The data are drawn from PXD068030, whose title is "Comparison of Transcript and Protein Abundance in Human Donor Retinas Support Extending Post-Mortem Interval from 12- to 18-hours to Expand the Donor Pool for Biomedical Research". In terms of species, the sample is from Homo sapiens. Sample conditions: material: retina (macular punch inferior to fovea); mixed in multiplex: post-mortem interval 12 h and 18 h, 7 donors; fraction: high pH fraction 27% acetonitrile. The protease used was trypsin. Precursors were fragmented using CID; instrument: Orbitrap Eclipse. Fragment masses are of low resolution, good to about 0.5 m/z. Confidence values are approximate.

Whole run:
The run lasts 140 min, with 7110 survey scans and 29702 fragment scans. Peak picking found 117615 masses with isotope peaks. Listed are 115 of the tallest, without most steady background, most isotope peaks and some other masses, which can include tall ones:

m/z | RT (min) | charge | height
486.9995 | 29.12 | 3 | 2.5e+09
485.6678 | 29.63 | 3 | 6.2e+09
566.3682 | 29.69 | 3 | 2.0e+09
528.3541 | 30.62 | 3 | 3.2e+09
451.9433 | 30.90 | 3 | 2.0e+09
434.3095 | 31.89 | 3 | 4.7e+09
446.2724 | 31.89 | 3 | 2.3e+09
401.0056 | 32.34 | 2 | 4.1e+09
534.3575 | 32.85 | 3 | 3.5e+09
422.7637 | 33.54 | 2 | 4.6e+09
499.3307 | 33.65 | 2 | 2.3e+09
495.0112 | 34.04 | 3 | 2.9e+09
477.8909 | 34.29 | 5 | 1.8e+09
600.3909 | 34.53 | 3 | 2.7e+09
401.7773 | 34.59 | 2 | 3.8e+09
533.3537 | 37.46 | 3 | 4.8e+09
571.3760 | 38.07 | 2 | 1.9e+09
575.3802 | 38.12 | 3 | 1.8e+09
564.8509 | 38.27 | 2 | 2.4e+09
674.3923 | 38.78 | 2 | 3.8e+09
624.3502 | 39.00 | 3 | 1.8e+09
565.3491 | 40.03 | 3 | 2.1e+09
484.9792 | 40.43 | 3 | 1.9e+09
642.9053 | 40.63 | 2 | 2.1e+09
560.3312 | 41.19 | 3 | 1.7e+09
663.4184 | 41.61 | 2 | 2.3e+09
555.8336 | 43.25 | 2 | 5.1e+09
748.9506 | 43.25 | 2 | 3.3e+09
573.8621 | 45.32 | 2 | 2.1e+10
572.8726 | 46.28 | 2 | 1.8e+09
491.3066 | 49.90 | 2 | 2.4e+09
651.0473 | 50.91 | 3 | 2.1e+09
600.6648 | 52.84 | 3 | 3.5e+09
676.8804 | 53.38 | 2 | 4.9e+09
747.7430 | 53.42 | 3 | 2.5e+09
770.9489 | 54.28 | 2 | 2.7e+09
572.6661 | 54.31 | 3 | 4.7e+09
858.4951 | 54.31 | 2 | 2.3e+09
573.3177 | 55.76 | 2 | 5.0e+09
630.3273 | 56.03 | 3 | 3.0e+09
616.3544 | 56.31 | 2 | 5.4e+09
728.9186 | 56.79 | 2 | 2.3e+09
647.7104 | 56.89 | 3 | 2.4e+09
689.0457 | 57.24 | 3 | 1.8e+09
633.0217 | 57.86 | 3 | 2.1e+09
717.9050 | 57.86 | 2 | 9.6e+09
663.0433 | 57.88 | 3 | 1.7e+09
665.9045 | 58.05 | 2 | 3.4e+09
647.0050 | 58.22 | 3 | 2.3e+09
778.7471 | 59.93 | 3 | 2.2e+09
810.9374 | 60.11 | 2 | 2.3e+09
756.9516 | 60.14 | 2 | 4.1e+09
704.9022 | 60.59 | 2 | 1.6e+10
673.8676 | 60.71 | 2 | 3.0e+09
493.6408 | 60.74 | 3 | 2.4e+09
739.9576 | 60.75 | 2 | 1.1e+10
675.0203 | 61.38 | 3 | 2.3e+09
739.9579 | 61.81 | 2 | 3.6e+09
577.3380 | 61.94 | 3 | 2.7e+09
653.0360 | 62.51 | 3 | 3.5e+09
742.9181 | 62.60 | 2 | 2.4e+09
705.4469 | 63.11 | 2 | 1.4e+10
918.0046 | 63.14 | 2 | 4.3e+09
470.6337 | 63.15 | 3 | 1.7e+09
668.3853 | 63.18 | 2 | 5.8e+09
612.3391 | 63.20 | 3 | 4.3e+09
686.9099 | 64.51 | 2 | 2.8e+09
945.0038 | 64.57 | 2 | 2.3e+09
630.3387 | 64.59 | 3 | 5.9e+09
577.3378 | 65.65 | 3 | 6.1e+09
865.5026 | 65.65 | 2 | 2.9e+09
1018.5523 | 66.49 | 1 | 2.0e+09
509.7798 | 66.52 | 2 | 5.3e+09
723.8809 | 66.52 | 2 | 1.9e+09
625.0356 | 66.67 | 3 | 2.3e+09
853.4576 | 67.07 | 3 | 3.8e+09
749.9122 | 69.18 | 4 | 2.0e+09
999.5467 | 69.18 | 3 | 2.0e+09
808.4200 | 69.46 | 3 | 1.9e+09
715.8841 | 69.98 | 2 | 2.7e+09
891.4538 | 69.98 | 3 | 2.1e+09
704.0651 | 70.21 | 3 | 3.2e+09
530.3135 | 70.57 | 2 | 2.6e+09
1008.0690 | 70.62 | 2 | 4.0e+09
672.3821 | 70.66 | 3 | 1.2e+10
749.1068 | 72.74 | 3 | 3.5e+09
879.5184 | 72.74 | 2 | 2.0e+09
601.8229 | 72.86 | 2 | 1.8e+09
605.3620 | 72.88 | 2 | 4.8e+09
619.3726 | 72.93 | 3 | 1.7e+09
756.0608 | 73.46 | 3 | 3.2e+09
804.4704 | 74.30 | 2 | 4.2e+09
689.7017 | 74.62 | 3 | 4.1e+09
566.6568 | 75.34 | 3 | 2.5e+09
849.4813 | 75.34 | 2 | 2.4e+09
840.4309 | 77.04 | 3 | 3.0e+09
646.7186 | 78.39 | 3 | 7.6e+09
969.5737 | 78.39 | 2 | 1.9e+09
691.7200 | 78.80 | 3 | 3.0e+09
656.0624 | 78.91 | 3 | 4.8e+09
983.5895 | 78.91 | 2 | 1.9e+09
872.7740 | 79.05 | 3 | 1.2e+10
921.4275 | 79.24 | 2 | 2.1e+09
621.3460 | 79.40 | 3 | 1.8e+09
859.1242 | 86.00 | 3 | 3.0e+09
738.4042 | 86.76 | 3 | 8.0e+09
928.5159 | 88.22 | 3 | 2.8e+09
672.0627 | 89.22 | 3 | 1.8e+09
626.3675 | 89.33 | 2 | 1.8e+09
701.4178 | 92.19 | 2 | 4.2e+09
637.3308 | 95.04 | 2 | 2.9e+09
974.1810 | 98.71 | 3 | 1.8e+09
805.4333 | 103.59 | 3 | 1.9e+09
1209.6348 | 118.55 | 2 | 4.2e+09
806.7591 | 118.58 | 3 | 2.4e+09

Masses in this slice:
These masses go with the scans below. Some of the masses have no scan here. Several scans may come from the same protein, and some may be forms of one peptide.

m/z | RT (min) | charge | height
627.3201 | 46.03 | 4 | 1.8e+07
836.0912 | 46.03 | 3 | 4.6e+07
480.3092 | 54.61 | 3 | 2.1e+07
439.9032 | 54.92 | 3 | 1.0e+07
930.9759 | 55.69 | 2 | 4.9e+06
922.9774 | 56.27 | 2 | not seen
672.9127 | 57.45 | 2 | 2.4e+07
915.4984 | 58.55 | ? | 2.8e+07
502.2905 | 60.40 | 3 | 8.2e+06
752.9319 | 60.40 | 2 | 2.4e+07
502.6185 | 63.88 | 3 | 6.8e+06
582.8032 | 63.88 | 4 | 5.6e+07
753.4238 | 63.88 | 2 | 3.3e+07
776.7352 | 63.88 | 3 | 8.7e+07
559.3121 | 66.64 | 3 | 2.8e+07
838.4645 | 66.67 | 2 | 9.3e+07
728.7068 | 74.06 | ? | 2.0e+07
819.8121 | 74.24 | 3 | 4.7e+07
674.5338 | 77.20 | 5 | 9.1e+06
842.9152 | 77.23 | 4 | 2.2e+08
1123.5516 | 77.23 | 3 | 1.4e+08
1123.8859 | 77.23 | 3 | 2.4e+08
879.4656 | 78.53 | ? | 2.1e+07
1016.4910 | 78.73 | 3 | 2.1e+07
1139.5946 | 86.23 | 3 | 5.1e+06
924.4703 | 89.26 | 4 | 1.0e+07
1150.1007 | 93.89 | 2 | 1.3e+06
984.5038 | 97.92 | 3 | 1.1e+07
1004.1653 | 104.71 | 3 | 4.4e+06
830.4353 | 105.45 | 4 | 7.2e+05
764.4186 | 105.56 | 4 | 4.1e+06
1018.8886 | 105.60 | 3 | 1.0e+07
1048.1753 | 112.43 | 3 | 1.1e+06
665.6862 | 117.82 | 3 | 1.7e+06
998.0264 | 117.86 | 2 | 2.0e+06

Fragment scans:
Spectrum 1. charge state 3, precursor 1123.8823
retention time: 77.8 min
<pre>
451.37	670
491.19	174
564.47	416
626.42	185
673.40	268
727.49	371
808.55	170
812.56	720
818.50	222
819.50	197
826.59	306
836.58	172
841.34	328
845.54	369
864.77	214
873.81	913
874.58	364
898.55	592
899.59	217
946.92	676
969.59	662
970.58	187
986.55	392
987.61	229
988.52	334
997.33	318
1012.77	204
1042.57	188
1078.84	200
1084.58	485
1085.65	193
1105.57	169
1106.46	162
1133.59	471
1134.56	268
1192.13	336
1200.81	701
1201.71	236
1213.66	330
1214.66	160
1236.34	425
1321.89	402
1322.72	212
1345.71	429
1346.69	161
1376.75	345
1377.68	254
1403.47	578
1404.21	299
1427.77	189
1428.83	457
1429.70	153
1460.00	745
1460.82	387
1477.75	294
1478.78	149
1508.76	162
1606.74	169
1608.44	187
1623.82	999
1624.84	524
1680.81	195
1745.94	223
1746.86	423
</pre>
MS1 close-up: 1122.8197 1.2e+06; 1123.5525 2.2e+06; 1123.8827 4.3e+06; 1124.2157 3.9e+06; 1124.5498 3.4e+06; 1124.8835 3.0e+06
Putative peptide: [+304.2071]-AHLSIC[+57.0215]FPDYDGPN[+0.9840]TYEDAGNYIK[+304.2071] [0.95]
Source protein: Guanine nucleotide-binding protein G(t) subunit alpha-1 (GNAT1, P11488)
Fragment annotation: y(1)+ 451.37; y(2)+ 564.47; y(3)+ 727.49; y(5)+ 898.55; y(6)+ 969.59; y(7)+ 1084.58; y(8)+ 1213.66; y(9)+ 1376.75; y(10)+ 1477.75; y(12)++ 845.54; y(13)+ 1746.86; y(13)++ 873.81; b(3)+ 626.42; b(5)+ 826.59; b(6)+ 986.55; b(7)+ 1133.59; b(9)+ 1345.71; b(9)++ 673.40; b(10)+ 1508.76; b(11)+ 1623.82; b(11)++ 812.56; b(12)+ 1680.81; b(14)++ 946.92; b(15)++ 997.33; b(16)++ 1078.84; b(18)++ 1200.81; b(19)++ 1236.34; b(21)++ 1321.89; b(22)++ 1403.47; b(23)++ 1460.00; y(12)-H2O++ 836.58; b(5)-H2O+ 808.55; b(11)-NH3+ 1606.74; b(15)-H2O++ 988.52; b(12)++ or y(4)+ 841.34; y(5)+ isotope 899.59; y(6)+ isotope 970.58; b(6)+ isotope 987.61; y(7)+ isotope 1085.65; b(7)+ isotope 1134.56; y(8)+ isotope 1214.66; b(9)+ isotope 1346.69; y(9)+ isotope 1377.68; y(10)+ isotope 1478.78; b(11)+ isotope 1624.84

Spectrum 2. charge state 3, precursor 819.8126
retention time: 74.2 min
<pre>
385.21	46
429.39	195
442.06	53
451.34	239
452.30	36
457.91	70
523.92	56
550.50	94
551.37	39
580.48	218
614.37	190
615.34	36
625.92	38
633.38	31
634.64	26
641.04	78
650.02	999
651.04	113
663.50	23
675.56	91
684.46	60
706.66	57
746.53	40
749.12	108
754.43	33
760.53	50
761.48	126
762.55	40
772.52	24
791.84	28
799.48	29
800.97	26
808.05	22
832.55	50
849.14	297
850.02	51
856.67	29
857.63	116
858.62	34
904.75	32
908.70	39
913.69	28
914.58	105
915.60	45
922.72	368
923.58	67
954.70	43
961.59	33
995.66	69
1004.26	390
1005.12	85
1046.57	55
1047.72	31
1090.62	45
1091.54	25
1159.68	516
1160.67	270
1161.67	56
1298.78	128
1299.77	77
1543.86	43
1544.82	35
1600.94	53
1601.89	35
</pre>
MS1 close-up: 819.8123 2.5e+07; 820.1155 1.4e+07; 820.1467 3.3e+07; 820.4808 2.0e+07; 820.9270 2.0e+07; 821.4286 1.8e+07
Putative peptide: [+304.2071]-TLNIN[+0.9840]GQIPTGEGPPLVK[+304.2071] [0.85]; else [+304.2071]-TLNINGQ[+0.9840]IPTGEGPPLVK[+304.2071] [0.10]
The fragments leave the site open.
Source protein: Protein 4.1 (EPB41, P11171)
Fragment annotation, taking the likeliest candidate: y(1)+ 451.34; y(2)+ 550.50; y(3)+ 663.50; y(4)+ 760.53; y(5)+ 857.63; y(5)++ 429.39; y(6)+ 914.58; y(6)++ 457.91; y(10)+ 1298.78; y(10)++ 650.02; y(11)++ 706.66; y(14)++ 856.67; b(3)+ 633.38; b(4)+ 746.53; b(7)+ 1046.57; b(8)+ 1159.68; b(8)++ 580.48; b(12)+ 1543.86; b(12)++ 772.52; b(13)+ 1600.94; b(13)++ 800.97; b(16)++ 954.70; b(17)++ 1004.26; y(12)-H2O++ 761.48; y(1)+ isotope 452.30; y(2)+ isotope 551.37; y(5)+ isotope 858.62; y(6)+ isotope 915.60; b(7)+ isotope 1047.72; b(8)+ isotope 1160.67; y(10)+ isotope 1299.77; b(12)+ isotope 1544.82; b(13)+ isotope 1601.89

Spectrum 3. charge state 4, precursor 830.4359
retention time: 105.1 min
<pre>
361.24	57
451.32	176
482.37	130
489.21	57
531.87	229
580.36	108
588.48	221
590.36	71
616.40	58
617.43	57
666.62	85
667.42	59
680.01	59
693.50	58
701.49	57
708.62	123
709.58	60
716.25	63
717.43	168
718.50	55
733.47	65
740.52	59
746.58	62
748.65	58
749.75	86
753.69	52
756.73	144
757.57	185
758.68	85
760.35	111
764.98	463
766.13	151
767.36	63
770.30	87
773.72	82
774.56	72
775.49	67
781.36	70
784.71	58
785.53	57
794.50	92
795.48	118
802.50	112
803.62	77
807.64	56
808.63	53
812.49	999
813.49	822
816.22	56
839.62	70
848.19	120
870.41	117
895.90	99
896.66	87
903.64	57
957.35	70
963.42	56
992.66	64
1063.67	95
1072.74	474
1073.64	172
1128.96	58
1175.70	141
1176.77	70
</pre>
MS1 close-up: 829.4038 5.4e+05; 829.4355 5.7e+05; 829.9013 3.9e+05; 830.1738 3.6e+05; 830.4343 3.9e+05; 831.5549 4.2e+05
Putative peptide: [+304.2071]-SNLVGMGVIPLEYLPGEN[+0.9840]ADALGLTGQER [0.80]
Source protein: Cytoplasmic aconitate hydratase (ACO1, P21399), if the peptide is right
Fragment annotation: y(5)+ 590.36; y(7)+ 760.35; y(14)++ 716.25; y(15)++ 764.98; y(20)++ 1072.74; b(7)+ 963.42; b(7)++ 482.37; b(9)+ 1175.70; b(9)++ 588.48; b(14)++ 895.90; y(16)-H2O++ 812.49; y(20)-H2O++ 1063.67; b(4)-NH3+ 701.49; b(5)-H2O+ 757.57; b(5)-H2O+ isotope 758.68; b(9)+ isotope 1176.77

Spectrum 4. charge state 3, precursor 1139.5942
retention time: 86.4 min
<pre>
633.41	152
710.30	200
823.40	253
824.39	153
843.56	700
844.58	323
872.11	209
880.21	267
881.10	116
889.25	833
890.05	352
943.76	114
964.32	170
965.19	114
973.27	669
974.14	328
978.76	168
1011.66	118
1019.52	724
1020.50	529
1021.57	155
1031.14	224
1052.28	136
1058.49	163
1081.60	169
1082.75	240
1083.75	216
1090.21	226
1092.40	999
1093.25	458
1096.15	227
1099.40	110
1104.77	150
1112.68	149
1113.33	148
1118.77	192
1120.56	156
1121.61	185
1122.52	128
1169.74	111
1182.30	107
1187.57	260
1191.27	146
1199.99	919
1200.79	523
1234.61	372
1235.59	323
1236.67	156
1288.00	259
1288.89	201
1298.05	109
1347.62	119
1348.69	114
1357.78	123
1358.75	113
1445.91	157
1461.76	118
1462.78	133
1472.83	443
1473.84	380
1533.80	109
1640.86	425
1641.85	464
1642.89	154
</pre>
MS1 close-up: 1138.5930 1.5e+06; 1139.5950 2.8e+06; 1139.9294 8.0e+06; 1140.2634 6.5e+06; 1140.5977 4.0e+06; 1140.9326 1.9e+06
Putative peptide: [+304.2071]-ITNPLPAASSTDPAPFANINTPVLQEDYR [0.99]
Source protein: Isoform 10 of Sorbin and SH3 domain-containing protein 2 (SORBS2, O94875-10)
Fragment annotation: y(5)+ 710.30; y(6)+ 823.40; y(8)+ 1019.52; y(9)+ 1120.56; y(10)+ 1234.61; y(11)+ 1347.62; y(12)+ 1461.76; y(15)++ 889.25; y(17)++ 973.27; b(3)+ 633.41; b(5)+ 843.56; b(7)+ 1011.66; b(8)+ 1082.75; b(9)+ 1169.74; b(11)+ 1357.78; b(12)+ 1472.83; b(14)+ 1640.86; b(17)++ 978.76; b(19)++ 1092.40; b(21)++ 1199.99; y(6)+ isotope 824.39; b(5)+ isotope 844.58; y(8)+ isotope 1020.50; y(10)+ isotope 1235.59; y(11)+ isotope 1348.69; b(11)+ isotope 1358.75; y(12)+ isotope 1462.78; b(12)+ isotope 1473.84; b(14)+ isotope 1641.85

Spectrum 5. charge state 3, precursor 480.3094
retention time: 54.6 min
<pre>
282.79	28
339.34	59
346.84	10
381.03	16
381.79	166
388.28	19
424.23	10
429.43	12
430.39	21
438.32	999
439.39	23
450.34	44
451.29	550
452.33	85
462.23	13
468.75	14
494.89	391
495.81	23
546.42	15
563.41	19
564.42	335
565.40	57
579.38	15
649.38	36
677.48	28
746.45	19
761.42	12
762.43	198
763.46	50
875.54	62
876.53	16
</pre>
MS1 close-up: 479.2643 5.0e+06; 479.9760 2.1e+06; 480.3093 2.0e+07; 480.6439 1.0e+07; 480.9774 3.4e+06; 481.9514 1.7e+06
Putative peptide: [+304.2071]-GASEIILK[+304.2071] [0.65]; else [+304.2071]-LQESLLK[+304.2071] [0.15]
More than one peptide fits the precursor and some of the fragments.
Fragment annotation, taking the likeliest candidate: y(1)+ 451.29; y(2)+ 564.42; y(2)++ 282.79; y(3)+ 677.48; y(3)++ 339.34; b(4)+ 649.38; b(5)+ 762.43; b(5)++ 381.79; b(6)+ 875.54; b(6)++ 438.32; b(7)++ 494.89; y(1)+ isotope 452.33; y(2)+ isotope 565.40; b(5)+ isotope 763.46; b(6)+ isotope 876.53

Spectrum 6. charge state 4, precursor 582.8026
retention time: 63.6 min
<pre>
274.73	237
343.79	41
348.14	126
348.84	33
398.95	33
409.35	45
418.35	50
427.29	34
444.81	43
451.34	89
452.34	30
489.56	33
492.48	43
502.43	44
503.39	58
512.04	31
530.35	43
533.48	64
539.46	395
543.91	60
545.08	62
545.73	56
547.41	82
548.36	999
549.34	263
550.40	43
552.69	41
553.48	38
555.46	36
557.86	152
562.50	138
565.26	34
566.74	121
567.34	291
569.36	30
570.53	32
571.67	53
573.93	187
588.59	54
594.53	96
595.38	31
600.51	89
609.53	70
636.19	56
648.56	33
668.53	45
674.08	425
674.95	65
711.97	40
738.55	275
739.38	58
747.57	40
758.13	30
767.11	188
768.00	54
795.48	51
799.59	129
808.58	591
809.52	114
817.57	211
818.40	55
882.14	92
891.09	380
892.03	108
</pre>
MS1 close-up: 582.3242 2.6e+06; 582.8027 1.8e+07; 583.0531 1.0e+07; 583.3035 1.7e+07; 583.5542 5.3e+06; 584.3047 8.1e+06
Putative peptide: [+304.2071]-LMHMADTIEEGTM[+15.9949]PK[+304.2071] [0.99]
Source protein: Guanine nucleotide-binding protein G(t) subunit alpha-1 (GNAT1, P11488)
Fragment annotation: y(1)+ 451.34; y(2)+ 548.36; y(2)++ 274.73; y(3)++ 348.14; b(1)+ 418.35; b(9)++ 674.08; b(10)++ 738.55; b(11)++ 767.11; b(13)++ 891.09; y(7)-H2O++ 547.41; b(8)-H2O++ 600.51; b(12)-H2O++ 808.58; b(12)++ or b(4)+ 817.57; b(13)-H2O++ or y(13)-NH3++ 882.14; y(1)+ isotope 452.34

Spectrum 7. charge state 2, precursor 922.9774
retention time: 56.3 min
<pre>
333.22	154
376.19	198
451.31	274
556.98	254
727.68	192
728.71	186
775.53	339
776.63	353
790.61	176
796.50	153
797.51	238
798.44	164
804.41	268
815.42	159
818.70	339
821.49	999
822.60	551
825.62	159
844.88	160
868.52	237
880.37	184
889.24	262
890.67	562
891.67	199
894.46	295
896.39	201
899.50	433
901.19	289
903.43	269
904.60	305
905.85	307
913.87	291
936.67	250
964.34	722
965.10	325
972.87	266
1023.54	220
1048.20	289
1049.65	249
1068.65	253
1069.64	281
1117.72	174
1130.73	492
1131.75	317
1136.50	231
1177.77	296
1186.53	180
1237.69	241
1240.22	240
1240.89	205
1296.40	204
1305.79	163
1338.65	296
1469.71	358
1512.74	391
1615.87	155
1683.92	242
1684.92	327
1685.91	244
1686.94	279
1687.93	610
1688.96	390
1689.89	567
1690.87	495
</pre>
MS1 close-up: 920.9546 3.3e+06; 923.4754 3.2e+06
Putative peptide: [+304.2071]-AMTTLNIQYGDSAR [0.99]
Source protein: Guanine nucleotide-binding protein G(t) subunit alpha-1 (GNAT1, P11488)
Fragment annotation: y(3)+ 333.22; y(7)+ 796.50; y(9)+ 1023.54; y(10)+ 1136.50; y(11)+ 1237.69; y(12)+ 1338.65; y(13)+ 1469.71; b(1)+ 376.19; b(6)+ 936.67; b(7)+ 1049.65; b(8)+ 1177.77; b(11)+ 1512.74; b(5)-H2O+ 804.41; precursor-H2O++ 913.87

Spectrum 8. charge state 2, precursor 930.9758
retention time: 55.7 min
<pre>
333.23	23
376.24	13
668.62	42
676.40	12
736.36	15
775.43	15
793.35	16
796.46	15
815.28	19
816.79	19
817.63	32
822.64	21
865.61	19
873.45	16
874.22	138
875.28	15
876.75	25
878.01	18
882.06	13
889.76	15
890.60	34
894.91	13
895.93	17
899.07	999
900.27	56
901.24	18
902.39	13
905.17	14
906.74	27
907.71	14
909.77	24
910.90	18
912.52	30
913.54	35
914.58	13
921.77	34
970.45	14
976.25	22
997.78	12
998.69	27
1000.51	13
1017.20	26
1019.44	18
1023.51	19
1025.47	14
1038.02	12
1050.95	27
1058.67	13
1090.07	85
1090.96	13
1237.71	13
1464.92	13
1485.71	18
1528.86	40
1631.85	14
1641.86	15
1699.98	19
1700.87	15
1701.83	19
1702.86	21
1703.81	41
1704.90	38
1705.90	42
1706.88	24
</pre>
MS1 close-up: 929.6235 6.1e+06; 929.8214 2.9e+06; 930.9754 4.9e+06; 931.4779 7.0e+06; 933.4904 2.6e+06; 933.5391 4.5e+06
Putative peptide: [+304.2071]-AM[+15.9949]TTLNIQYGDSAR [0.90]
Source protein: Guanine nucleotide-binding protein G(t) subunit alpha-1 (GNAT1, P11488)
Fragment annotation: y(3)+ 333.23; y(6)+ 668.62; y(8)+ 909.77; b(11)+ 1528.86

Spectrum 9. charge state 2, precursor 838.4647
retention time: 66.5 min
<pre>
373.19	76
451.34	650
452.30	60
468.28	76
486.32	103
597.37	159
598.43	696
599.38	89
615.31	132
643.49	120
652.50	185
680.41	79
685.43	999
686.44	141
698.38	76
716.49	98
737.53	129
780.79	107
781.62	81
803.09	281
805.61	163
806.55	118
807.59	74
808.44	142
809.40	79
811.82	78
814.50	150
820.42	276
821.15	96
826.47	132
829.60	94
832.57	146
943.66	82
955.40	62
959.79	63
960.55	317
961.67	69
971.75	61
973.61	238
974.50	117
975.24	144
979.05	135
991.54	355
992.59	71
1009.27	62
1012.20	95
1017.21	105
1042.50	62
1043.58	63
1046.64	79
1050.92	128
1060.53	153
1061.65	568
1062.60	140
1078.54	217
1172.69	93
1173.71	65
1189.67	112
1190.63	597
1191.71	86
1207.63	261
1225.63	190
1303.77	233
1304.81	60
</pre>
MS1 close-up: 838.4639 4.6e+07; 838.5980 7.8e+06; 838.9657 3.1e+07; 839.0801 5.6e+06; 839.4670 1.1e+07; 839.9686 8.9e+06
Putative peptide: TTGIIETQFSFK[+304.2071] [0.99]
Source protein: Guanine nucleotide-binding protein G(t) subunit alpha-1 (GNAT1, P11488) (or a close relative)
Fragment annotation: y(1)+ 451.34; y(2)+ 598.43; y(3)+ 685.43; y(4)+ 832.57; y(5)+ 960.55; y(6)+ 1061.65; y(7)+ 1190.63; y(8)+ 1303.77; y(8)++ 652.50; y(10)++ 737.53; b(4)+ 373.19; b(5)+ 486.32; b(6)+ 615.31; b(7)+ 716.49; b(9)+ 991.54; b(10)+ 1078.54; b(11)+ 1225.63; y(4)-H2O+ 814.50; y(6)-H2O+ 1043.58; y(7)-H2O+ 1172.69; b(5)-H2O+ 468.28; b(6)-H2O+ 597.37; b(7)-H2O+ 698.38; b(8)-H2O+ 826.47; b(9)-H2O+ 973.61; b(10)-H2O+ 1060.53; b(11)-H2O+ 1207.63; precursor-H2O++ 829.60; y(1)+ isotope 452.30; y(2)+ isotope 599.38; y(3)+ isotope 686.44; y(5)+ isotope 961.67; b(9)+ isotope 992.59; y(6)+ isotope 1062.60; y(7)+ isotope 1191.71; y(8)+ isotope 1304.81

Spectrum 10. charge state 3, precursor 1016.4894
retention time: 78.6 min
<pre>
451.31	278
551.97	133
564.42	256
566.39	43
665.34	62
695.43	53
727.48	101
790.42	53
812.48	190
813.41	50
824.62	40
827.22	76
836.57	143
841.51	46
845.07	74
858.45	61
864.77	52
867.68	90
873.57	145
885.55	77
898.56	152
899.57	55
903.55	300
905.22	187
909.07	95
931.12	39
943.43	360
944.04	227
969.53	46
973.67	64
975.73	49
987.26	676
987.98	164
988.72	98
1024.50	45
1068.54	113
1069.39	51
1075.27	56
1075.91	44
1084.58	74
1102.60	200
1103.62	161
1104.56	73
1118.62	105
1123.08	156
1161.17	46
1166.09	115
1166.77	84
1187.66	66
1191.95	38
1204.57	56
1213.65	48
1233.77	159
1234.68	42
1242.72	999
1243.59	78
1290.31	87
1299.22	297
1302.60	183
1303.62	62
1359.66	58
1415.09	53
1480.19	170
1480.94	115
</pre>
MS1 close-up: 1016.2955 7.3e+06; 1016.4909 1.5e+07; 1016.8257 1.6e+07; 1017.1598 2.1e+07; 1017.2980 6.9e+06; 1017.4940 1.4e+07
Compared with scan 1, the neutral mass is about 322.18 Da lighter. Shared peaks include scan 1's y(2)+, y(3)+, y(5)+, y(6)+, y(7)+, y(8)+, y(12)++ and y(13)++. Shifted by that mass, divided by the ion's charge: that scan's b(15)++ to 836.57 (b(12)++ here), b(21)++ to 1161.17 (b(18)++ here), b(22)++ to 1242.72 (b(19)++ here), b(23)++ to 1299.22 (b(20)++ here).
Putative peptide: [+304.2071]-SIC[+57.0215]FPDYDGPNTYEDAGNYIK[+304.2071] [0.99]
Source protein: Guanine nucleotide-binding protein G(t) subunit alpha-1 (GNAT1, P11488)
Fragment annotation: y(1)+ 451.31; y(2)+ 564.42; y(3)+ 727.48; y(4)+ 841.51; y(5)+ 898.56; y(6)+ 969.53; y(7)+ 1084.58; y(8)+ 1213.65; y(12)++ 845.07; y(13)++ 873.57; y(14)++ 931.12; y(17)++ 1118.62; b(3)+ 665.34; b(4)+ 812.48; b(6)+ 1024.50; b(7)+ 1187.66; b(8)+ 1302.60; b(12)++ 836.57; b(18)++ 1161.17; b(19)++ 1242.72; b(20)++ 1299.22; b(13)-H2O++ 909.07; b(19)-H2O++ 1233.77; b(20)-H2O++ 1290.31; b(4)+ isotope 813.41; y(5)+ isotope 899.57; b(8)+ isotope 1303.62

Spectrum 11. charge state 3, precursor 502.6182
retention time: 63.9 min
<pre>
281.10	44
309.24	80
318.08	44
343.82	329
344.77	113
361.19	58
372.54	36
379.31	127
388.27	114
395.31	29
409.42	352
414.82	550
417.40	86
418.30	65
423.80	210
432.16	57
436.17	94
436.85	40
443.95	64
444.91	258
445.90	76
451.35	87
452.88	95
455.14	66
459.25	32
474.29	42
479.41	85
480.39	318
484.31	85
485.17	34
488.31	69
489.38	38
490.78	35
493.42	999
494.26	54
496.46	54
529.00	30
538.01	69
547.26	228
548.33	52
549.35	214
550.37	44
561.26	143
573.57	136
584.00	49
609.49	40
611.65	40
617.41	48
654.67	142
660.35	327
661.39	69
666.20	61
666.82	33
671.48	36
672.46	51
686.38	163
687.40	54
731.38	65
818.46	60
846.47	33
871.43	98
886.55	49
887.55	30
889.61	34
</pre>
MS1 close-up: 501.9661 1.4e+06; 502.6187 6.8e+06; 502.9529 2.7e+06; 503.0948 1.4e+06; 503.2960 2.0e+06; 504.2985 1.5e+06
Putative peptide: [+304.2071]-ALQASALN[+0.9840]AWR [0.99]
Source protein: Fructose-bisphosphate aldolase C (ALDOC, P09972)
Fragment annotation: y(2)+ 361.19; y(3)+ 432.16; y(4)+ 547.26; y(5)+ 660.35; y(6)+ 731.38; y(7)+ 818.46; y(7)++ 409.42; b(3)+ 617.41; b(3)++ 309.24; b(5)++ 388.27; b(6)+ 846.47; b(6)++ 423.80; b(7)++ 480.39; b(9)++ 573.57; y(8)-H2O+ 871.43; b(5)-H2O++ 379.31; b(6)-H2O++ 414.82; y(4)+ isotope 548.33; y(5)+ isotope 661.39

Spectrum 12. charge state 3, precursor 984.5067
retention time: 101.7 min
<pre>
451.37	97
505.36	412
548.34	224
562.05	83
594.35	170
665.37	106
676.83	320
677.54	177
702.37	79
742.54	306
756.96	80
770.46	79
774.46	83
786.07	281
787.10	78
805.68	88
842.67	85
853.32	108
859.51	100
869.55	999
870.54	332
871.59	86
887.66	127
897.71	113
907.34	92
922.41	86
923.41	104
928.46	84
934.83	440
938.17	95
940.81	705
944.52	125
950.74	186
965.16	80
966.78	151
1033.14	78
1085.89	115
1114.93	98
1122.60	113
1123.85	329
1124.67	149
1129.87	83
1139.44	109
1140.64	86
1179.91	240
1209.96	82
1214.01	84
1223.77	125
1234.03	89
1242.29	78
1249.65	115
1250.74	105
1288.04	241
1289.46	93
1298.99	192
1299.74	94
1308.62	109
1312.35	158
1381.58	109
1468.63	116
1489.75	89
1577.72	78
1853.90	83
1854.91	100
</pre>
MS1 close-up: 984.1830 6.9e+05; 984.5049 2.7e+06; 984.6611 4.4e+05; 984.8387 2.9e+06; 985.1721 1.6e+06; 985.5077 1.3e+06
Putative peptide: [+304.2071]-TVPPAVPGVTFLSGGQSEEEASFNLN [0.90]
Source protein: Fructose-bisphosphate aldolase C (ALDOC, P09972)
Fragment annotation: y(5)+ 594.35; y(6)+ 665.37; y(8)+ 923.41; y(10)+ 1139.44; y(13)+ 1381.58; y(14)+ 1468.63; y(18)++ 965.16; b(2)+ 505.36; b(5)+ 770.46; b(6)+ 869.55; b(9)++ 562.05; b(10)+ 1223.77; b(13)++ 786.07; b(16)++ 907.34; b(17)++ 950.74; b(21)++ 1179.91; y(11)-H2O+ 1249.65; y(20)-H2O++ 1033.14; b(14)-H2O++ 805.68; a(5)+ or b(12)++ 742.54; b(9)+ or y(10)-NH3+ 1122.60; b(6)+ isotope 870.54; y(11)-H2O+ isotope 1250.74

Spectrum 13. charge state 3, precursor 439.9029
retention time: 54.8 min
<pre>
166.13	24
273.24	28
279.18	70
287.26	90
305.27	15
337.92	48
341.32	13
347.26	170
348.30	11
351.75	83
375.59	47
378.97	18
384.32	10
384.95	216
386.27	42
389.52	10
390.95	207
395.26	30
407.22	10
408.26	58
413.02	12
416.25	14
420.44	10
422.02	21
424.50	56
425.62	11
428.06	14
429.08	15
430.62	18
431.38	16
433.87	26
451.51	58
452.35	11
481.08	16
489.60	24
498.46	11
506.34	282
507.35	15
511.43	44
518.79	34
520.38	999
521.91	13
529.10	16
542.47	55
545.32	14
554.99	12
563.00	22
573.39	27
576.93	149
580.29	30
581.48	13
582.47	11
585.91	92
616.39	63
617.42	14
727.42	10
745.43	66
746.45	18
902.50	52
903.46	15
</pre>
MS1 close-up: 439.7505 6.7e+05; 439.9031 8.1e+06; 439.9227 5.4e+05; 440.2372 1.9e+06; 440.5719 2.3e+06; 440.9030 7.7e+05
Putative peptide: [+304.2071]-MHESLHLF [0.99]
Source protein: Guanine nucleotide-binding protein G(t) subunit alpha-1 (GNAT1, P11488) (or a close relative)
Fragment annotation: y(1)+ 166.13; y(2)+ 279.18; y(5)+ 616.39; y(6)+ 745.43; b(2)+ 573.39; b(2)++ 287.26; b(3)++ 351.75; b(4)++ 395.26; b(5)+ 902.50; b(6)++ 520.38; b(6)+++ 347.26; b(7)++ 576.93; b(7)+++ 384.95; b(4)-H2O++ 386.27; a(1)+ 408.26; y(5)+ isotope 617.42; y(6)+ isotope 746.45; b(5)+ isotope 903.46

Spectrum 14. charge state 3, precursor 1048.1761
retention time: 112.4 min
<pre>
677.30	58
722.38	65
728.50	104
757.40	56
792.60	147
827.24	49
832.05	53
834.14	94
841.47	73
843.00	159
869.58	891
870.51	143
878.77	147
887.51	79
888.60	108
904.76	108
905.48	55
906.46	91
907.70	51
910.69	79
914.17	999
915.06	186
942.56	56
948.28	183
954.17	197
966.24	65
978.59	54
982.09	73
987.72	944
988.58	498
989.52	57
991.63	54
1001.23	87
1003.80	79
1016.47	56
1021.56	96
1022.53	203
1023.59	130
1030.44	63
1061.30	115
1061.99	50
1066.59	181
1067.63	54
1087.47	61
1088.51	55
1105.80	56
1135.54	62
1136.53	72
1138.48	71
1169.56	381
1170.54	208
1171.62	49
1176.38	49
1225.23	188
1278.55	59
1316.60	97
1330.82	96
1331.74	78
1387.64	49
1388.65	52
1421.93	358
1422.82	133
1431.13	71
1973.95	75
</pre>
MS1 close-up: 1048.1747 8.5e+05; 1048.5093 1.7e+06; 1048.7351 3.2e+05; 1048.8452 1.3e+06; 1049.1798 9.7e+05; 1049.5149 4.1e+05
Putative peptide: [+304.2071]-ATIANMC[+57.0215]PEYGATAAFFPVDEVSITY [0.60]
Source protein: Cytoplasmic aconitate hydratase (ACO1, P21399), if the peptide is right
Fragment annotation: y(9)+ 1022.53; y(10)+ 1169.56; y(11)+ 1316.60; y(12)+ 1387.64; b(6)+ 906.46; b(7)+ 1066.59; b(10)++ 728.50; b(12)++ 792.60; b(13)++ 843.00; b(14)++ 878.77; b(15)++ 914.17; b(16)+ 1973.95; b(16)++ 987.72; b(17)++ 1061.30; b(22)++ 1330.82; b(6)-H2O+ 888.60; b(13)-H2O++ 834.14; b(14)-H2O++ 869.58; b(16)-H2O++ 978.59; b(24)-H2O++ 1421.93; y(9)+ isotope 1023.59; b(7)+ isotope 1067.63; y(10)+ isotope 1170.54; y(12)+ isotope 1388.65

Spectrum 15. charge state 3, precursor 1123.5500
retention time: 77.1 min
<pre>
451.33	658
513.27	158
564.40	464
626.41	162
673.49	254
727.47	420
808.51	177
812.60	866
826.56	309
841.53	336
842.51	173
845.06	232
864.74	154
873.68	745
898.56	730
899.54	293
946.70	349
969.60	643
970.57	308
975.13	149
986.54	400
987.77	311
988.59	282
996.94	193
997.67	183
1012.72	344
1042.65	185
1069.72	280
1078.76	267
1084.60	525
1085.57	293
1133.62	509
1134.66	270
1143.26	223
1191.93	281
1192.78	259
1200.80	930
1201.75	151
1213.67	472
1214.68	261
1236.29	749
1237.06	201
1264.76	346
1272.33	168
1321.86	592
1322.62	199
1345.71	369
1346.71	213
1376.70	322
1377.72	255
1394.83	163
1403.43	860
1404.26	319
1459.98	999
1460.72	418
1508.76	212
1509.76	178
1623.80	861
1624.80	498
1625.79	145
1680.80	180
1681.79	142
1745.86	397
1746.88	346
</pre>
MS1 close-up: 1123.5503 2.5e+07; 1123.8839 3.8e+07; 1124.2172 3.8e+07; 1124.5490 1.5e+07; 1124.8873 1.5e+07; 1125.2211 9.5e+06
Relative to scan 1, this peptide measures about 1.00 Da lighter. The peaks in common include scan 1's y(3)+, y(5)+, y(6)+, y(7)+, y(8)+, y(9)+, y(12)++ and y(13)++.
Putative peptide: [+304.2071]-AHLSIC[+57.0215]FPDYDGPNTYEDAGNYIK[+304.2071] [0.99]
Source protein: Guanine nucleotide-binding protein G(t) subunit alpha-1 (GNAT1, P11488)
Fragment annotation: y(1)+ 451.33; y(2)+ 564.40; y(3)+ 727.47; y(4)+ 841.53; y(5)+ 898.56; y(6)+ 969.60; y(7)+ 1084.60; y(8)+ 1213.67; y(9)+ 1376.70; y(12)++ 845.06; y(13)+ 1745.86; y(13)++ 873.68; y(15)++ 1012.72; y(19)++ 1272.33; b(2)+ 513.27; b(3)+ 626.41; b(5)+ 826.56; b(6)+ 986.54; b(7)+ 1133.62; b(9)+ 1345.71; b(9)++ 673.49; b(10)+ 1508.76; b(11)+ 1623.80; b(11)++ 812.60; b(12)+ 1680.80; b(14)++ 946.70; b(15)++ 996.94; b(16)++ 1078.76; b(17)++ 1143.26; b(18)++ 1200.80; b(19)++ 1236.29; b(20)++ 1264.76; b(21)++ 1321.86; b(22)++ 1403.43; b(23)++ 1459.98; b(5)-H2O+ 808.51; b(16)-H2O++ or y(16)++ 1069.72; y(4)+ isotope 842.51; y(5)+ isotope 899.54; y(6)+ isotope 970.57; y(7)+ isotope 1085.57; b(7)+ isotope 1134.66; y(8)+ isotope 1214.68; b(9)+ isotope 1346.71; y(9)+ isotope 1377.72; b(10)+ isotope 1509.76; b(11)+ isotope 1624.80; b(12)+ isotope 1681.79; y(13)+ isotope 1746.88

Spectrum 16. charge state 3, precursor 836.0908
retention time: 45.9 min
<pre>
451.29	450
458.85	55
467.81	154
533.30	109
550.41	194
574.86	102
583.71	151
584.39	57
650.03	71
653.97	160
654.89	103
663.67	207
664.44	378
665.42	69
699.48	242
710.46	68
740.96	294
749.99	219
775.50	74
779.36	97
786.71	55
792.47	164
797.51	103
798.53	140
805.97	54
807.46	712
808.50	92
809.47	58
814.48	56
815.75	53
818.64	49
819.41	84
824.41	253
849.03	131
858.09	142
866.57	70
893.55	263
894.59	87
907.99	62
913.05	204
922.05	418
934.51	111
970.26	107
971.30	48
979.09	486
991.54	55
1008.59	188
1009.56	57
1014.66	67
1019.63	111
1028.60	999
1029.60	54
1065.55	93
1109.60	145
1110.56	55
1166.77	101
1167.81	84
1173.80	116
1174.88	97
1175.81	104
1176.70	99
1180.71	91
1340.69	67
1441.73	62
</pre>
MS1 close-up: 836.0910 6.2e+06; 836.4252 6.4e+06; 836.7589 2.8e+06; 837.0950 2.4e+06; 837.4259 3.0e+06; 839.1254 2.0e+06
Putative peptide: [+304.2071]-EIYSHMTC[+57.0215]ATDTQNVK[+304.2071] [0.99]
Source protein: Guanine nucleotide-binding protein G(t) subunit alpha-1 (GNAT1, P11488) (or a close relative)
Fragment annotation: y(1)+ 451.29; y(2)+ 550.41; y(3)+ 664.44; y(4)+ 792.47; y(5)+ 893.55; y(6)+ 1008.59; y(7)+ 1109.60; y(8)+ 1180.71; y(9)+ 1340.69; y(10)+ 1441.73; b(3)+ 710.46; b(4)+ 797.51; b(5)+ 934.51; b(5)++ 467.81; b(6)+ 1065.55; b(7)++ 583.71; b(8)++ 663.67; b(9)++ 699.48; b(10)++ 749.99; b(11)++ 807.46; b(12)++ 858.09; b(13)++ 922.05; b(14)++ 979.09; b(15)++ 1028.60; y(4)-NH3+ 775.50; y(6)-NH3+ 991.54; b(4)-H2O+ 779.36; b(10)-H2O++ 740.96; b(11)-H2O++ 798.53; b(12)-H2O++ 849.03; b(13)-H2O++ 913.05; b(15)-H2O++ 1019.63; b(6)++ or y(2)-NH3+ 533.30; y(3)+ isotope 665.42; y(5)+ isotope 894.59; y(6)+ isotope 1009.56; y(7)+ isotope 1110.56

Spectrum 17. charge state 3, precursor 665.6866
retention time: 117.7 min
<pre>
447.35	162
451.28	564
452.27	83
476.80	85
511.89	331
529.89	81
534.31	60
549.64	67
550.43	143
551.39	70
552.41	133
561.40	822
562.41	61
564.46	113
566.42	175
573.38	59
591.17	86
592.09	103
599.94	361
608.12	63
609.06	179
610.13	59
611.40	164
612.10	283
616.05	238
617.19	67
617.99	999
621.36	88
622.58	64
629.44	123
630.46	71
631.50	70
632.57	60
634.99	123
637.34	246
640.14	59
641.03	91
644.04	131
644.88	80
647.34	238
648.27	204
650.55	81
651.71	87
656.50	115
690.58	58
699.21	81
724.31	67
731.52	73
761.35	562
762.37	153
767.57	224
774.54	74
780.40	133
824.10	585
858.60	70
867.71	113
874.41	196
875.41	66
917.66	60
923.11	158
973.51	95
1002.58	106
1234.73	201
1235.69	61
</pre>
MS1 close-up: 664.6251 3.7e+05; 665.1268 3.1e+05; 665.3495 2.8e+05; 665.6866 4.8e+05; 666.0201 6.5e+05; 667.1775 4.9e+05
Putative peptide: [+304.2071]-AFADALEVIPMALSEN [0.90]
Source protein: T-complex protein 1 subunit epsilon (CCT5, P48643)
Fragment annotation: y(7)+ 761.35; y(8)+ 874.41; y(9)+ 973.51; b(5)+ 780.40; b(7)++ 511.89; b(8)++ 561.40; b(9)+ 1234.73; b(9)++ 617.99; b(12)++ 767.57; b(13)++ 824.10; b(14)++ 867.71; y(6)-NH3+ 647.34; b(8)-H2O++ 552.41; b(9)-H2O++ 609.06; b(14)-H2O++ 858.60; b(15)-H2O++ 923.11; a(3)+ 566.42; b(9)+ isotope 1235.69

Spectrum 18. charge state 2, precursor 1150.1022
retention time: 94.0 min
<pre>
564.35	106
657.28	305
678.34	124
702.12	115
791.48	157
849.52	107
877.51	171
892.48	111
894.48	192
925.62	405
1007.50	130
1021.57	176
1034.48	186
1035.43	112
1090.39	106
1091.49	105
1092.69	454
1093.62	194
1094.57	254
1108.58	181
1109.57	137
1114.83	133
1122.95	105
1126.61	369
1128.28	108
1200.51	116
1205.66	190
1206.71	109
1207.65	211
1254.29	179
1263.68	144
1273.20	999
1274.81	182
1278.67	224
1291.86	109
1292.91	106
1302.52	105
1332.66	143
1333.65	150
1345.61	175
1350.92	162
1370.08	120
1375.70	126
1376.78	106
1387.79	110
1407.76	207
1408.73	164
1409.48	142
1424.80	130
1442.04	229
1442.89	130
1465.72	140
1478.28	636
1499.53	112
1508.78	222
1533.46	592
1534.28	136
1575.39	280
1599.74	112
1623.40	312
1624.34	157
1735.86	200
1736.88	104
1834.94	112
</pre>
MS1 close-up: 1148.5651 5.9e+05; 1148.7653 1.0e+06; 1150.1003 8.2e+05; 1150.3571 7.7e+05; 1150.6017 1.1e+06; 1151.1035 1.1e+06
Putative peptide: [+304.2071]-C[+57.0215]VNLTEALSLYEEQLGR [0.99]
Source protein: Spermine synthase (SMS, P52788)
Fragment annotation: y(7)+ 894.48; y(8)+ 1007.50; y(9)+ 1094.57; y(10)+ 1207.65; y(11)+ 1278.67; y(12)+ 1407.76; y(13)+ 1508.78; y(15)+ 1735.86; y(16)+ 1834.94; b(2)+ 564.35; b(3)+ 678.34; b(4)+ 791.48; b(5)+ 892.48; b(6)+ 1021.57; b(7)+ 1092.69; b(8)+ 1205.66; b(10)-H2O+ 1387.79; b(7)+ isotope 1093.62; b(8)+ isotope 1206.71; y(12)+ isotope 1408.73; y(15)+ isotope 1736.88

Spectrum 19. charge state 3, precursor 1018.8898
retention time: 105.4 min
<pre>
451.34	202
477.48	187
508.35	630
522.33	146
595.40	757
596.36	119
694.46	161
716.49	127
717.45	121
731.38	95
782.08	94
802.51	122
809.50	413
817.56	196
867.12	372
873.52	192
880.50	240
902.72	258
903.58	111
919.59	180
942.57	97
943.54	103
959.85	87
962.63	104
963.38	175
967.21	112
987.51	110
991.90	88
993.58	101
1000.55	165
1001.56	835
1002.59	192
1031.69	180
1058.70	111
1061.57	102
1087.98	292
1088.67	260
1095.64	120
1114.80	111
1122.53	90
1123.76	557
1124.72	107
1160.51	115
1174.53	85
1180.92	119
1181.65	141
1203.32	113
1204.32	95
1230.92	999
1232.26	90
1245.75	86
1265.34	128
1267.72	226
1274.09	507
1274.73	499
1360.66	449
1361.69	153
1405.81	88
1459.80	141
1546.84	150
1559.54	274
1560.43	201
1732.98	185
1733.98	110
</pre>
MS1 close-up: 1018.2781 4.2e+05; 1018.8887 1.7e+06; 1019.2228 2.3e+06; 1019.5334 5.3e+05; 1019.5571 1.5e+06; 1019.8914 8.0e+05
Putative peptide: [+304.2071]-SPELAAQPSTYLAVAEELADVSGK[+304.2071] [0.99]
Source protein: Retinol dehydrogenase 13 (RDH13, Q8NBN7)
Fragment annotation: y(1)+ 451.34; y(2)+ 508.35; y(3)+ 595.40; y(4)+ 694.46; y(5)+ 809.50; y(6)+ 880.50; y(7)+ 993.58; y(8)+ 1122.53; b(4)+ 731.38; b(5)+ 802.51; b(6)+ 873.52; b(7)+ 1001.56; b(12)++ 782.08; b(13)++ 817.56; b(14)+ 1732.98; b(14)++ 867.12; b(15)++ 902.72; b(16)++ 967.21; b(17)++ 1031.69; b(18)++ 1087.98; b(19)++ 1123.76; b(21)++ 1230.92; b(22)++ 1274.09; b(19)-H2O++ 1114.80; b(22)-H2O++ 1265.34; y(3)+ isotope 596.36; b(7)+ isotope 1002.59; b(14)+ isotope 1733.98

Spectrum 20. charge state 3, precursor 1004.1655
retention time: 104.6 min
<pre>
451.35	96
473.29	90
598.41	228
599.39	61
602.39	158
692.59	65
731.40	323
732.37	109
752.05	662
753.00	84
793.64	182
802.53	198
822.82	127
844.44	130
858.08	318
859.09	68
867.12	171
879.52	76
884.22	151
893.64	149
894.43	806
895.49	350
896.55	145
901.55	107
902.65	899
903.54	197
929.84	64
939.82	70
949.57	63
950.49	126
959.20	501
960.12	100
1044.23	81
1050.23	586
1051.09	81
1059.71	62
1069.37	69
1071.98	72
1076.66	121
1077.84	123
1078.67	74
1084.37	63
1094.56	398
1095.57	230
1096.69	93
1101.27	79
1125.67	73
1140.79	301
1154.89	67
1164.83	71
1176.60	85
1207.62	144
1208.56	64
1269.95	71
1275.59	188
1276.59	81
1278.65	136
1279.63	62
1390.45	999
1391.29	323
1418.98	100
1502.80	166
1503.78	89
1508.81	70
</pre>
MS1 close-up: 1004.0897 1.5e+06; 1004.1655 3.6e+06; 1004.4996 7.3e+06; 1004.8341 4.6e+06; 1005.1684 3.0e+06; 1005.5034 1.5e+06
Compared with scan 18, the neutral mass is about 711.28 Da heavier. Recurring here: scan 18's y(7)+, y(9)+, y(10)+, y(11)+ and y(13)+. Moved by the same mass: scan 18's b(2)+ to 1275.59 (b(8)+ here), b(4)+ to 1502.80 (b(10)+ here).
Putative peptide: [+304.2071]-YFTQGN[+0.9840]C[+57.0215]VNLTEALSLYEEQLGR [0.95]
Source protein: Spermine synthase (SMS, P52788)
Fragment annotation: y(4)+ 473.29; y(5)+ 602.39; y(6)+ 731.40; y(7)+ 894.43; y(9)+ 1094.56; y(10)+ 1207.62; y(11)+ 1278.65; y(13)+ 1508.81; y(19)++ 1084.37; b(4)+ 844.44; b(5)+ 901.55; b(5)++ 451.35; b(7)+ 1176.60; b(8)+ 1275.59; b(10)+ 1502.80; b(10)++ 752.05; b(12)++ 867.12; b(13)++ 902.65; b(14)++ 959.20; b(17)++ 1140.79; b(21)++ 1390.45; b(22)++ 1418.98; b(11)-H2O++ 793.64; b(12)-H2O++ 858.08; b(13)-H2O++ 893.64; b(16)-H2O++ 1050.23; b(11)++ or y(14)-H2O++ 802.53; y(6)+ isotope 732.37; y(7)+ isotope 895.49; y(9)+ isotope 1095.57; y(10)+ isotope 1208.56; b(8)+ isotope 1276.59; y(11)+ isotope 1279.63; b(10)+ isotope 1503.78

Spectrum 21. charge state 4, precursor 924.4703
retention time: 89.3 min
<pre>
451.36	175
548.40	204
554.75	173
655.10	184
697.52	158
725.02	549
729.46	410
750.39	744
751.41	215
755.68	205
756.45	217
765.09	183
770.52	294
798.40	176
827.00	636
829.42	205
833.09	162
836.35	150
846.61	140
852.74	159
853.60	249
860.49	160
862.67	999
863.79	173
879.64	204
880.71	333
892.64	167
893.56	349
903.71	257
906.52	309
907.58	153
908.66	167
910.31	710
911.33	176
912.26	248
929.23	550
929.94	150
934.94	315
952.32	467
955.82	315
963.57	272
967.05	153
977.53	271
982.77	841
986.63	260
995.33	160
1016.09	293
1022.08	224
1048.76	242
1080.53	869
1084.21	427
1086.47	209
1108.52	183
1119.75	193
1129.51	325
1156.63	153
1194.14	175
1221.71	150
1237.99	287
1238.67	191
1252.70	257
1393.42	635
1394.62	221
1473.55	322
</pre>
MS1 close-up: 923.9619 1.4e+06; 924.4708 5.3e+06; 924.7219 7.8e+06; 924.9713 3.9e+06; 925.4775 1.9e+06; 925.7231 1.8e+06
Putative peptide: [+304.2071]-VVYGGGAAEISC[+57.0215]ALAVSQEADK[+304.2071]C[+57.0215]PTLEQY [0.90]
Source protein: T-complex protein 1 subunit epsilon (CCT5, P48643)
Fragment annotation: y(6)+ 750.39; y(7)+ 910.31; y(9)++ 729.46; y(10)++ 765.09; y(11)++ 829.42; y(12)++ 893.56; y(14)++ 986.63; y(15)++ 1022.08; y(18)++ 1194.14; y(19)++ 1237.99; b(7)+ 908.66; b(9)+ 1108.52; b(10)+ 1221.71; b(14)++ 827.00; b(15)++ 862.67; b(16)++ 912.26; b(17)++ 955.82; b(19)++ 1084.21; b(20)++ 1119.75; b(22)++ 1393.42; b(23)++ 1473.55; b(15)-H2O++ 853.60; y(6)+ isotope 751.41; y(7)+ isotope 911.33

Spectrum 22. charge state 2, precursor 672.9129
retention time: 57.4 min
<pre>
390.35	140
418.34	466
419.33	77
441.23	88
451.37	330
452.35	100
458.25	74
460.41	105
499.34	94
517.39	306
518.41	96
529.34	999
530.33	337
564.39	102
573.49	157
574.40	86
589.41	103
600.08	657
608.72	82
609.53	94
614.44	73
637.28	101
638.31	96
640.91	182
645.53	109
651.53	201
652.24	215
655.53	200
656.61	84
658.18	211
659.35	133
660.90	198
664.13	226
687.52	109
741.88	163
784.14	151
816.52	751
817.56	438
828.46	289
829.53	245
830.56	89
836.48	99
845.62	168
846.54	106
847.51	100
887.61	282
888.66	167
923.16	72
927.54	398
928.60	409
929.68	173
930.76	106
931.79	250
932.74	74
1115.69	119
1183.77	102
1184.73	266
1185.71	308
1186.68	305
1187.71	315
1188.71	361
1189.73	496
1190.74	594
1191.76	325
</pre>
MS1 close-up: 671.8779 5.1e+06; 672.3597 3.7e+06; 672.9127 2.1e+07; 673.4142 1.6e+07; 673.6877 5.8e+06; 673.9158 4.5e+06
Putative peptide: [+304.2071]-LVGLEAPSVR [0.99]
Source protein: Retinol dehydrogenase 13 (RDH13, Q8NBN7)
Fragment annotation: y(4)+ 458.25; y(5)+ 529.34; y(8)+ 828.46; y(9)+ 927.54; b(1)+ 418.34; b(2)+ 517.39; b(3)+ 574.40; b(4)+ 687.52; b(5)+ 816.52; b(6)+ 887.61; y(4)-NH3+ 441.23; b(2)-H2O+ 499.34; a(1)+ 390.35; precursor-H2O++ 664.13; b(1)+ isotope 419.33; b(2)+ isotope 518.41; y(5)+ isotope 530.33; b(5)+ isotope 817.56; b(6)+ isotope 888.66

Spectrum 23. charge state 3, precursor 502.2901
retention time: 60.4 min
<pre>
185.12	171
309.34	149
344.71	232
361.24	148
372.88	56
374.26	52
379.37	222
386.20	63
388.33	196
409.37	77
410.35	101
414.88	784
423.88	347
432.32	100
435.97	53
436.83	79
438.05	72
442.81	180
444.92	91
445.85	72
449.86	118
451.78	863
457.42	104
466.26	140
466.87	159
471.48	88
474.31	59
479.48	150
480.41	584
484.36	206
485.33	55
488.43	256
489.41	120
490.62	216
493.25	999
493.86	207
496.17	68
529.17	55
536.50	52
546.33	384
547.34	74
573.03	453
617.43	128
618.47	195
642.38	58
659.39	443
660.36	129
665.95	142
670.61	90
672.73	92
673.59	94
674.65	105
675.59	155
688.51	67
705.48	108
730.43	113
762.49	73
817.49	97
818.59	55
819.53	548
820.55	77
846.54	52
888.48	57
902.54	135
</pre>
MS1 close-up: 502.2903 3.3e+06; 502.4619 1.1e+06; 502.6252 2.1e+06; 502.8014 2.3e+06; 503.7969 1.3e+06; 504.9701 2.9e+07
Relative to scan 11, this peptide measures about 0.98 Da lighter. Shared peaks include scan 11's b(3)+, b(5)++, b(6)+, b(6)++, b(7)++, y(2)+, y(3)+ and y(7)++.
Putative peptide: [+304.2071]-ALQASALNAWR [0.99]
Source protein: Fructose-bisphosphate aldolase C (ALDOC, P09972)
Fragment annotation: y(2)+ 361.24; y(3)+ 432.32; y(4)+ 546.33; y(5)+ 659.39; y(6)+ 730.43; y(7)+ 817.49; y(7)++ 409.37; y(8)+ 888.48; y(8)++ 444.92; b(3)+ 617.43; b(4)+ 688.51; b(5)++ 388.33; b(6)+ 846.54; b(6)++ 423.88; b(7)++ 480.41; b(9)++ 573.03; b(10)++ 665.95; y(5)-NH3+ 642.38; b(5)-H2O++ 379.37; b(6)-H2O++ 414.88; b(7)-H2O++ or b(2)-H2O+ 471.48; y(4)+ isotope 547.34; y(5)+ isotope 660.36; y(7)+ isotope 818.59

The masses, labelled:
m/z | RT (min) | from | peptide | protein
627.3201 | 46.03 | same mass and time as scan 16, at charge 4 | [+304.2071]-EIYSHMTC[+57.0215]ATDTQNVK[+304.2071] | GNAT1 (or a close relative)
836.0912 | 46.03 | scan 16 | [+304.2071]-EIYSHMTC[+57.0215]ATDTQNVK[+304.2071] | GNAT1 (or a close relative)
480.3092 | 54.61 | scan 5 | [+304.2071]-GASEIILK[+304.2071] (uncertain) | -
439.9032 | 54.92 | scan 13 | [+304.2071]-MHESLHLF | GNAT1 (or a close relative)
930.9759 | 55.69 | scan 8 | [+304.2071]-AM[+15.9949]TTLNIQYGDSAR | GNAT1
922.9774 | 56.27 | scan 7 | [+304.2071]-AMTTLNIQYGDSAR | GNAT1
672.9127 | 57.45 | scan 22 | [+304.2071]-LVGLEAPSVR | RDH13
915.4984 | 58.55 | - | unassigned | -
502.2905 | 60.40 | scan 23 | [+304.2071]-ALQASALNAWR | ALDOC
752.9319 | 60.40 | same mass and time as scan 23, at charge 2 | [+304.2071]-ALQASALNAWR | ALDOC
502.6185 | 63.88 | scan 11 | [+304.2071]-ALQASALN[+0.9840]AWR | ALDOC
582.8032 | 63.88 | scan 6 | [+304.2071]-LMHMADTIEEGTM[+15.9949]PK[+304.2071] | GNAT1
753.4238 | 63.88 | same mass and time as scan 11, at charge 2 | [+304.2071]-ALQASALN[+0.9840]AWR | ALDOC
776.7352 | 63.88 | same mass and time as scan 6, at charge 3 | [+304.2071]-LMHMADTIEEGTM[+15.9949]PK[+304.2071] | GNAT1
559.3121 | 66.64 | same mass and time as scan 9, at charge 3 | TTGIIETQFSFK[+304.2071] | GNAT1 (or a close relative)
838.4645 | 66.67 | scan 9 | TTGIIETQFSFK[+304.2071] | GNAT1 (or a close relative)
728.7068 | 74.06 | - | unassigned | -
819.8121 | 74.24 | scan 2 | [+304.2071]-TLNIN[+0.9840]GQIPTGEGPPLVK[+304.2071] (site uncertain) | EPB41
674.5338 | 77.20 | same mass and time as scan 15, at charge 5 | [+304.2071]-AHLSIC[+57.0215]FPDYDGPNTYEDAGNYIK[+304.2071] | GNAT1
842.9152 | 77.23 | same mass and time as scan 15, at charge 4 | [+304.2071]-AHLSIC[+57.0215]FPDYDGPNTYEDAGNYIK[+304.2071] | GNAT1
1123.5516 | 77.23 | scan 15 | [+304.2071]-AHLSIC[+57.0215]FPDYDGPNTYEDAGNYIK[+304.2071] | GNAT1
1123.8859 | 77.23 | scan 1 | [+304.2071]-AHLSIC[+57.0215]FPDYDGPN[+0.9840]TYEDAGNYIK[+304.2071] | GNAT1
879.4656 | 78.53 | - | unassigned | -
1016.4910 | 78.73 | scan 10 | [+304.2071]-SIC[+57.0215]FPDYDGPNTYEDAGNYIK[+304.2071] | GNAT1
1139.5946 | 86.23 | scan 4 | [+304.2071]-ITNPLPAASSTDPAPFANINTPVLQEDYR | SORBS2
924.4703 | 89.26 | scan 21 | [+304.2071]-VVYGGGAAEISC[+57.0215]ALAVSQEADK[+304.2071]C[+57.0215]PTLEQY | CCT5
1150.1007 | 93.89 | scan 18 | [+304.2071]-C[+57.0215]VNLTEALSLYEEQLGR | SMS
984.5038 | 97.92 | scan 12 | [+304.2071]-TVPPAVPGVTFLSGGQSEEEASFNLN | ALDOC
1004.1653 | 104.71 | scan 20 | [+304.2071]-YFTQGN[+0.9840]C[+57.0215]VNLTEALSLYEEQLGR | SMS
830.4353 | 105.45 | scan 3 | [+304.2071]-SNLVGMGVIPLEYLPGEN[+0.9840]ADALGLTGQER (uncertain) | ACO1, if the peptide is right
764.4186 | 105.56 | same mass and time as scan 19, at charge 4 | [+304.2071]-SPELAAQPSTYLAVAEELADVSGK[+304.2071] | RDH13
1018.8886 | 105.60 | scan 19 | [+304.2071]-SPELAAQPSTYLAVAEELADVSGK[+304.2071] | RDH13
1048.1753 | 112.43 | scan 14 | [+304.2071]-ATIANMC[+57.0215]PEYGATAAFFPVDEVSITY (uncertain) | ACO1, if the peptide is right
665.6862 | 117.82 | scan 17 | [+304.2071]-AFADALEVIPMALSEN | CCT5
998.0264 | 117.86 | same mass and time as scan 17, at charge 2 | [+304.2071]-AFADALEVIPMALSEN | CCT5

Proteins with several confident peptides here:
- Scans 1, 6, 7, 8, 9, 10, 13, 15 and 16: 7 peptides of Guanine nucleotide-binding protein G(t) subunit alpha-1 (GNAT1, P11488). These scans cover residues 83-96, 103-117, 177-188, 239-246, 277-300 and 314-329 of its 350 residues. 3 of the peptides could also come from a close relative.
- Scans 11, 12 and 23: 2 peptides of Fructose-bisphosphate aldolase C (ALDOC, P09972). These scans cover residues 260-285 and 305-315 of its 364 residues.
- Scans 17 and 21: 2 peptides of T-complex protein 1 subunit epsilon (CCT5, P48643). These scans cover residues 418-446 and 450-465 of its 541 residues.
- Scans 18 and 20: 2 peptides of Spermine synthase (SMS, P52788). These scans cover residues 312-334 of its 366 residues.
- Scans 19 and 22: 2 peptides of Retinol dehydrogenase 13 (RDH13, Q8NBN7). These scans cover residues 263-286 and 316-325 of its 331 residues.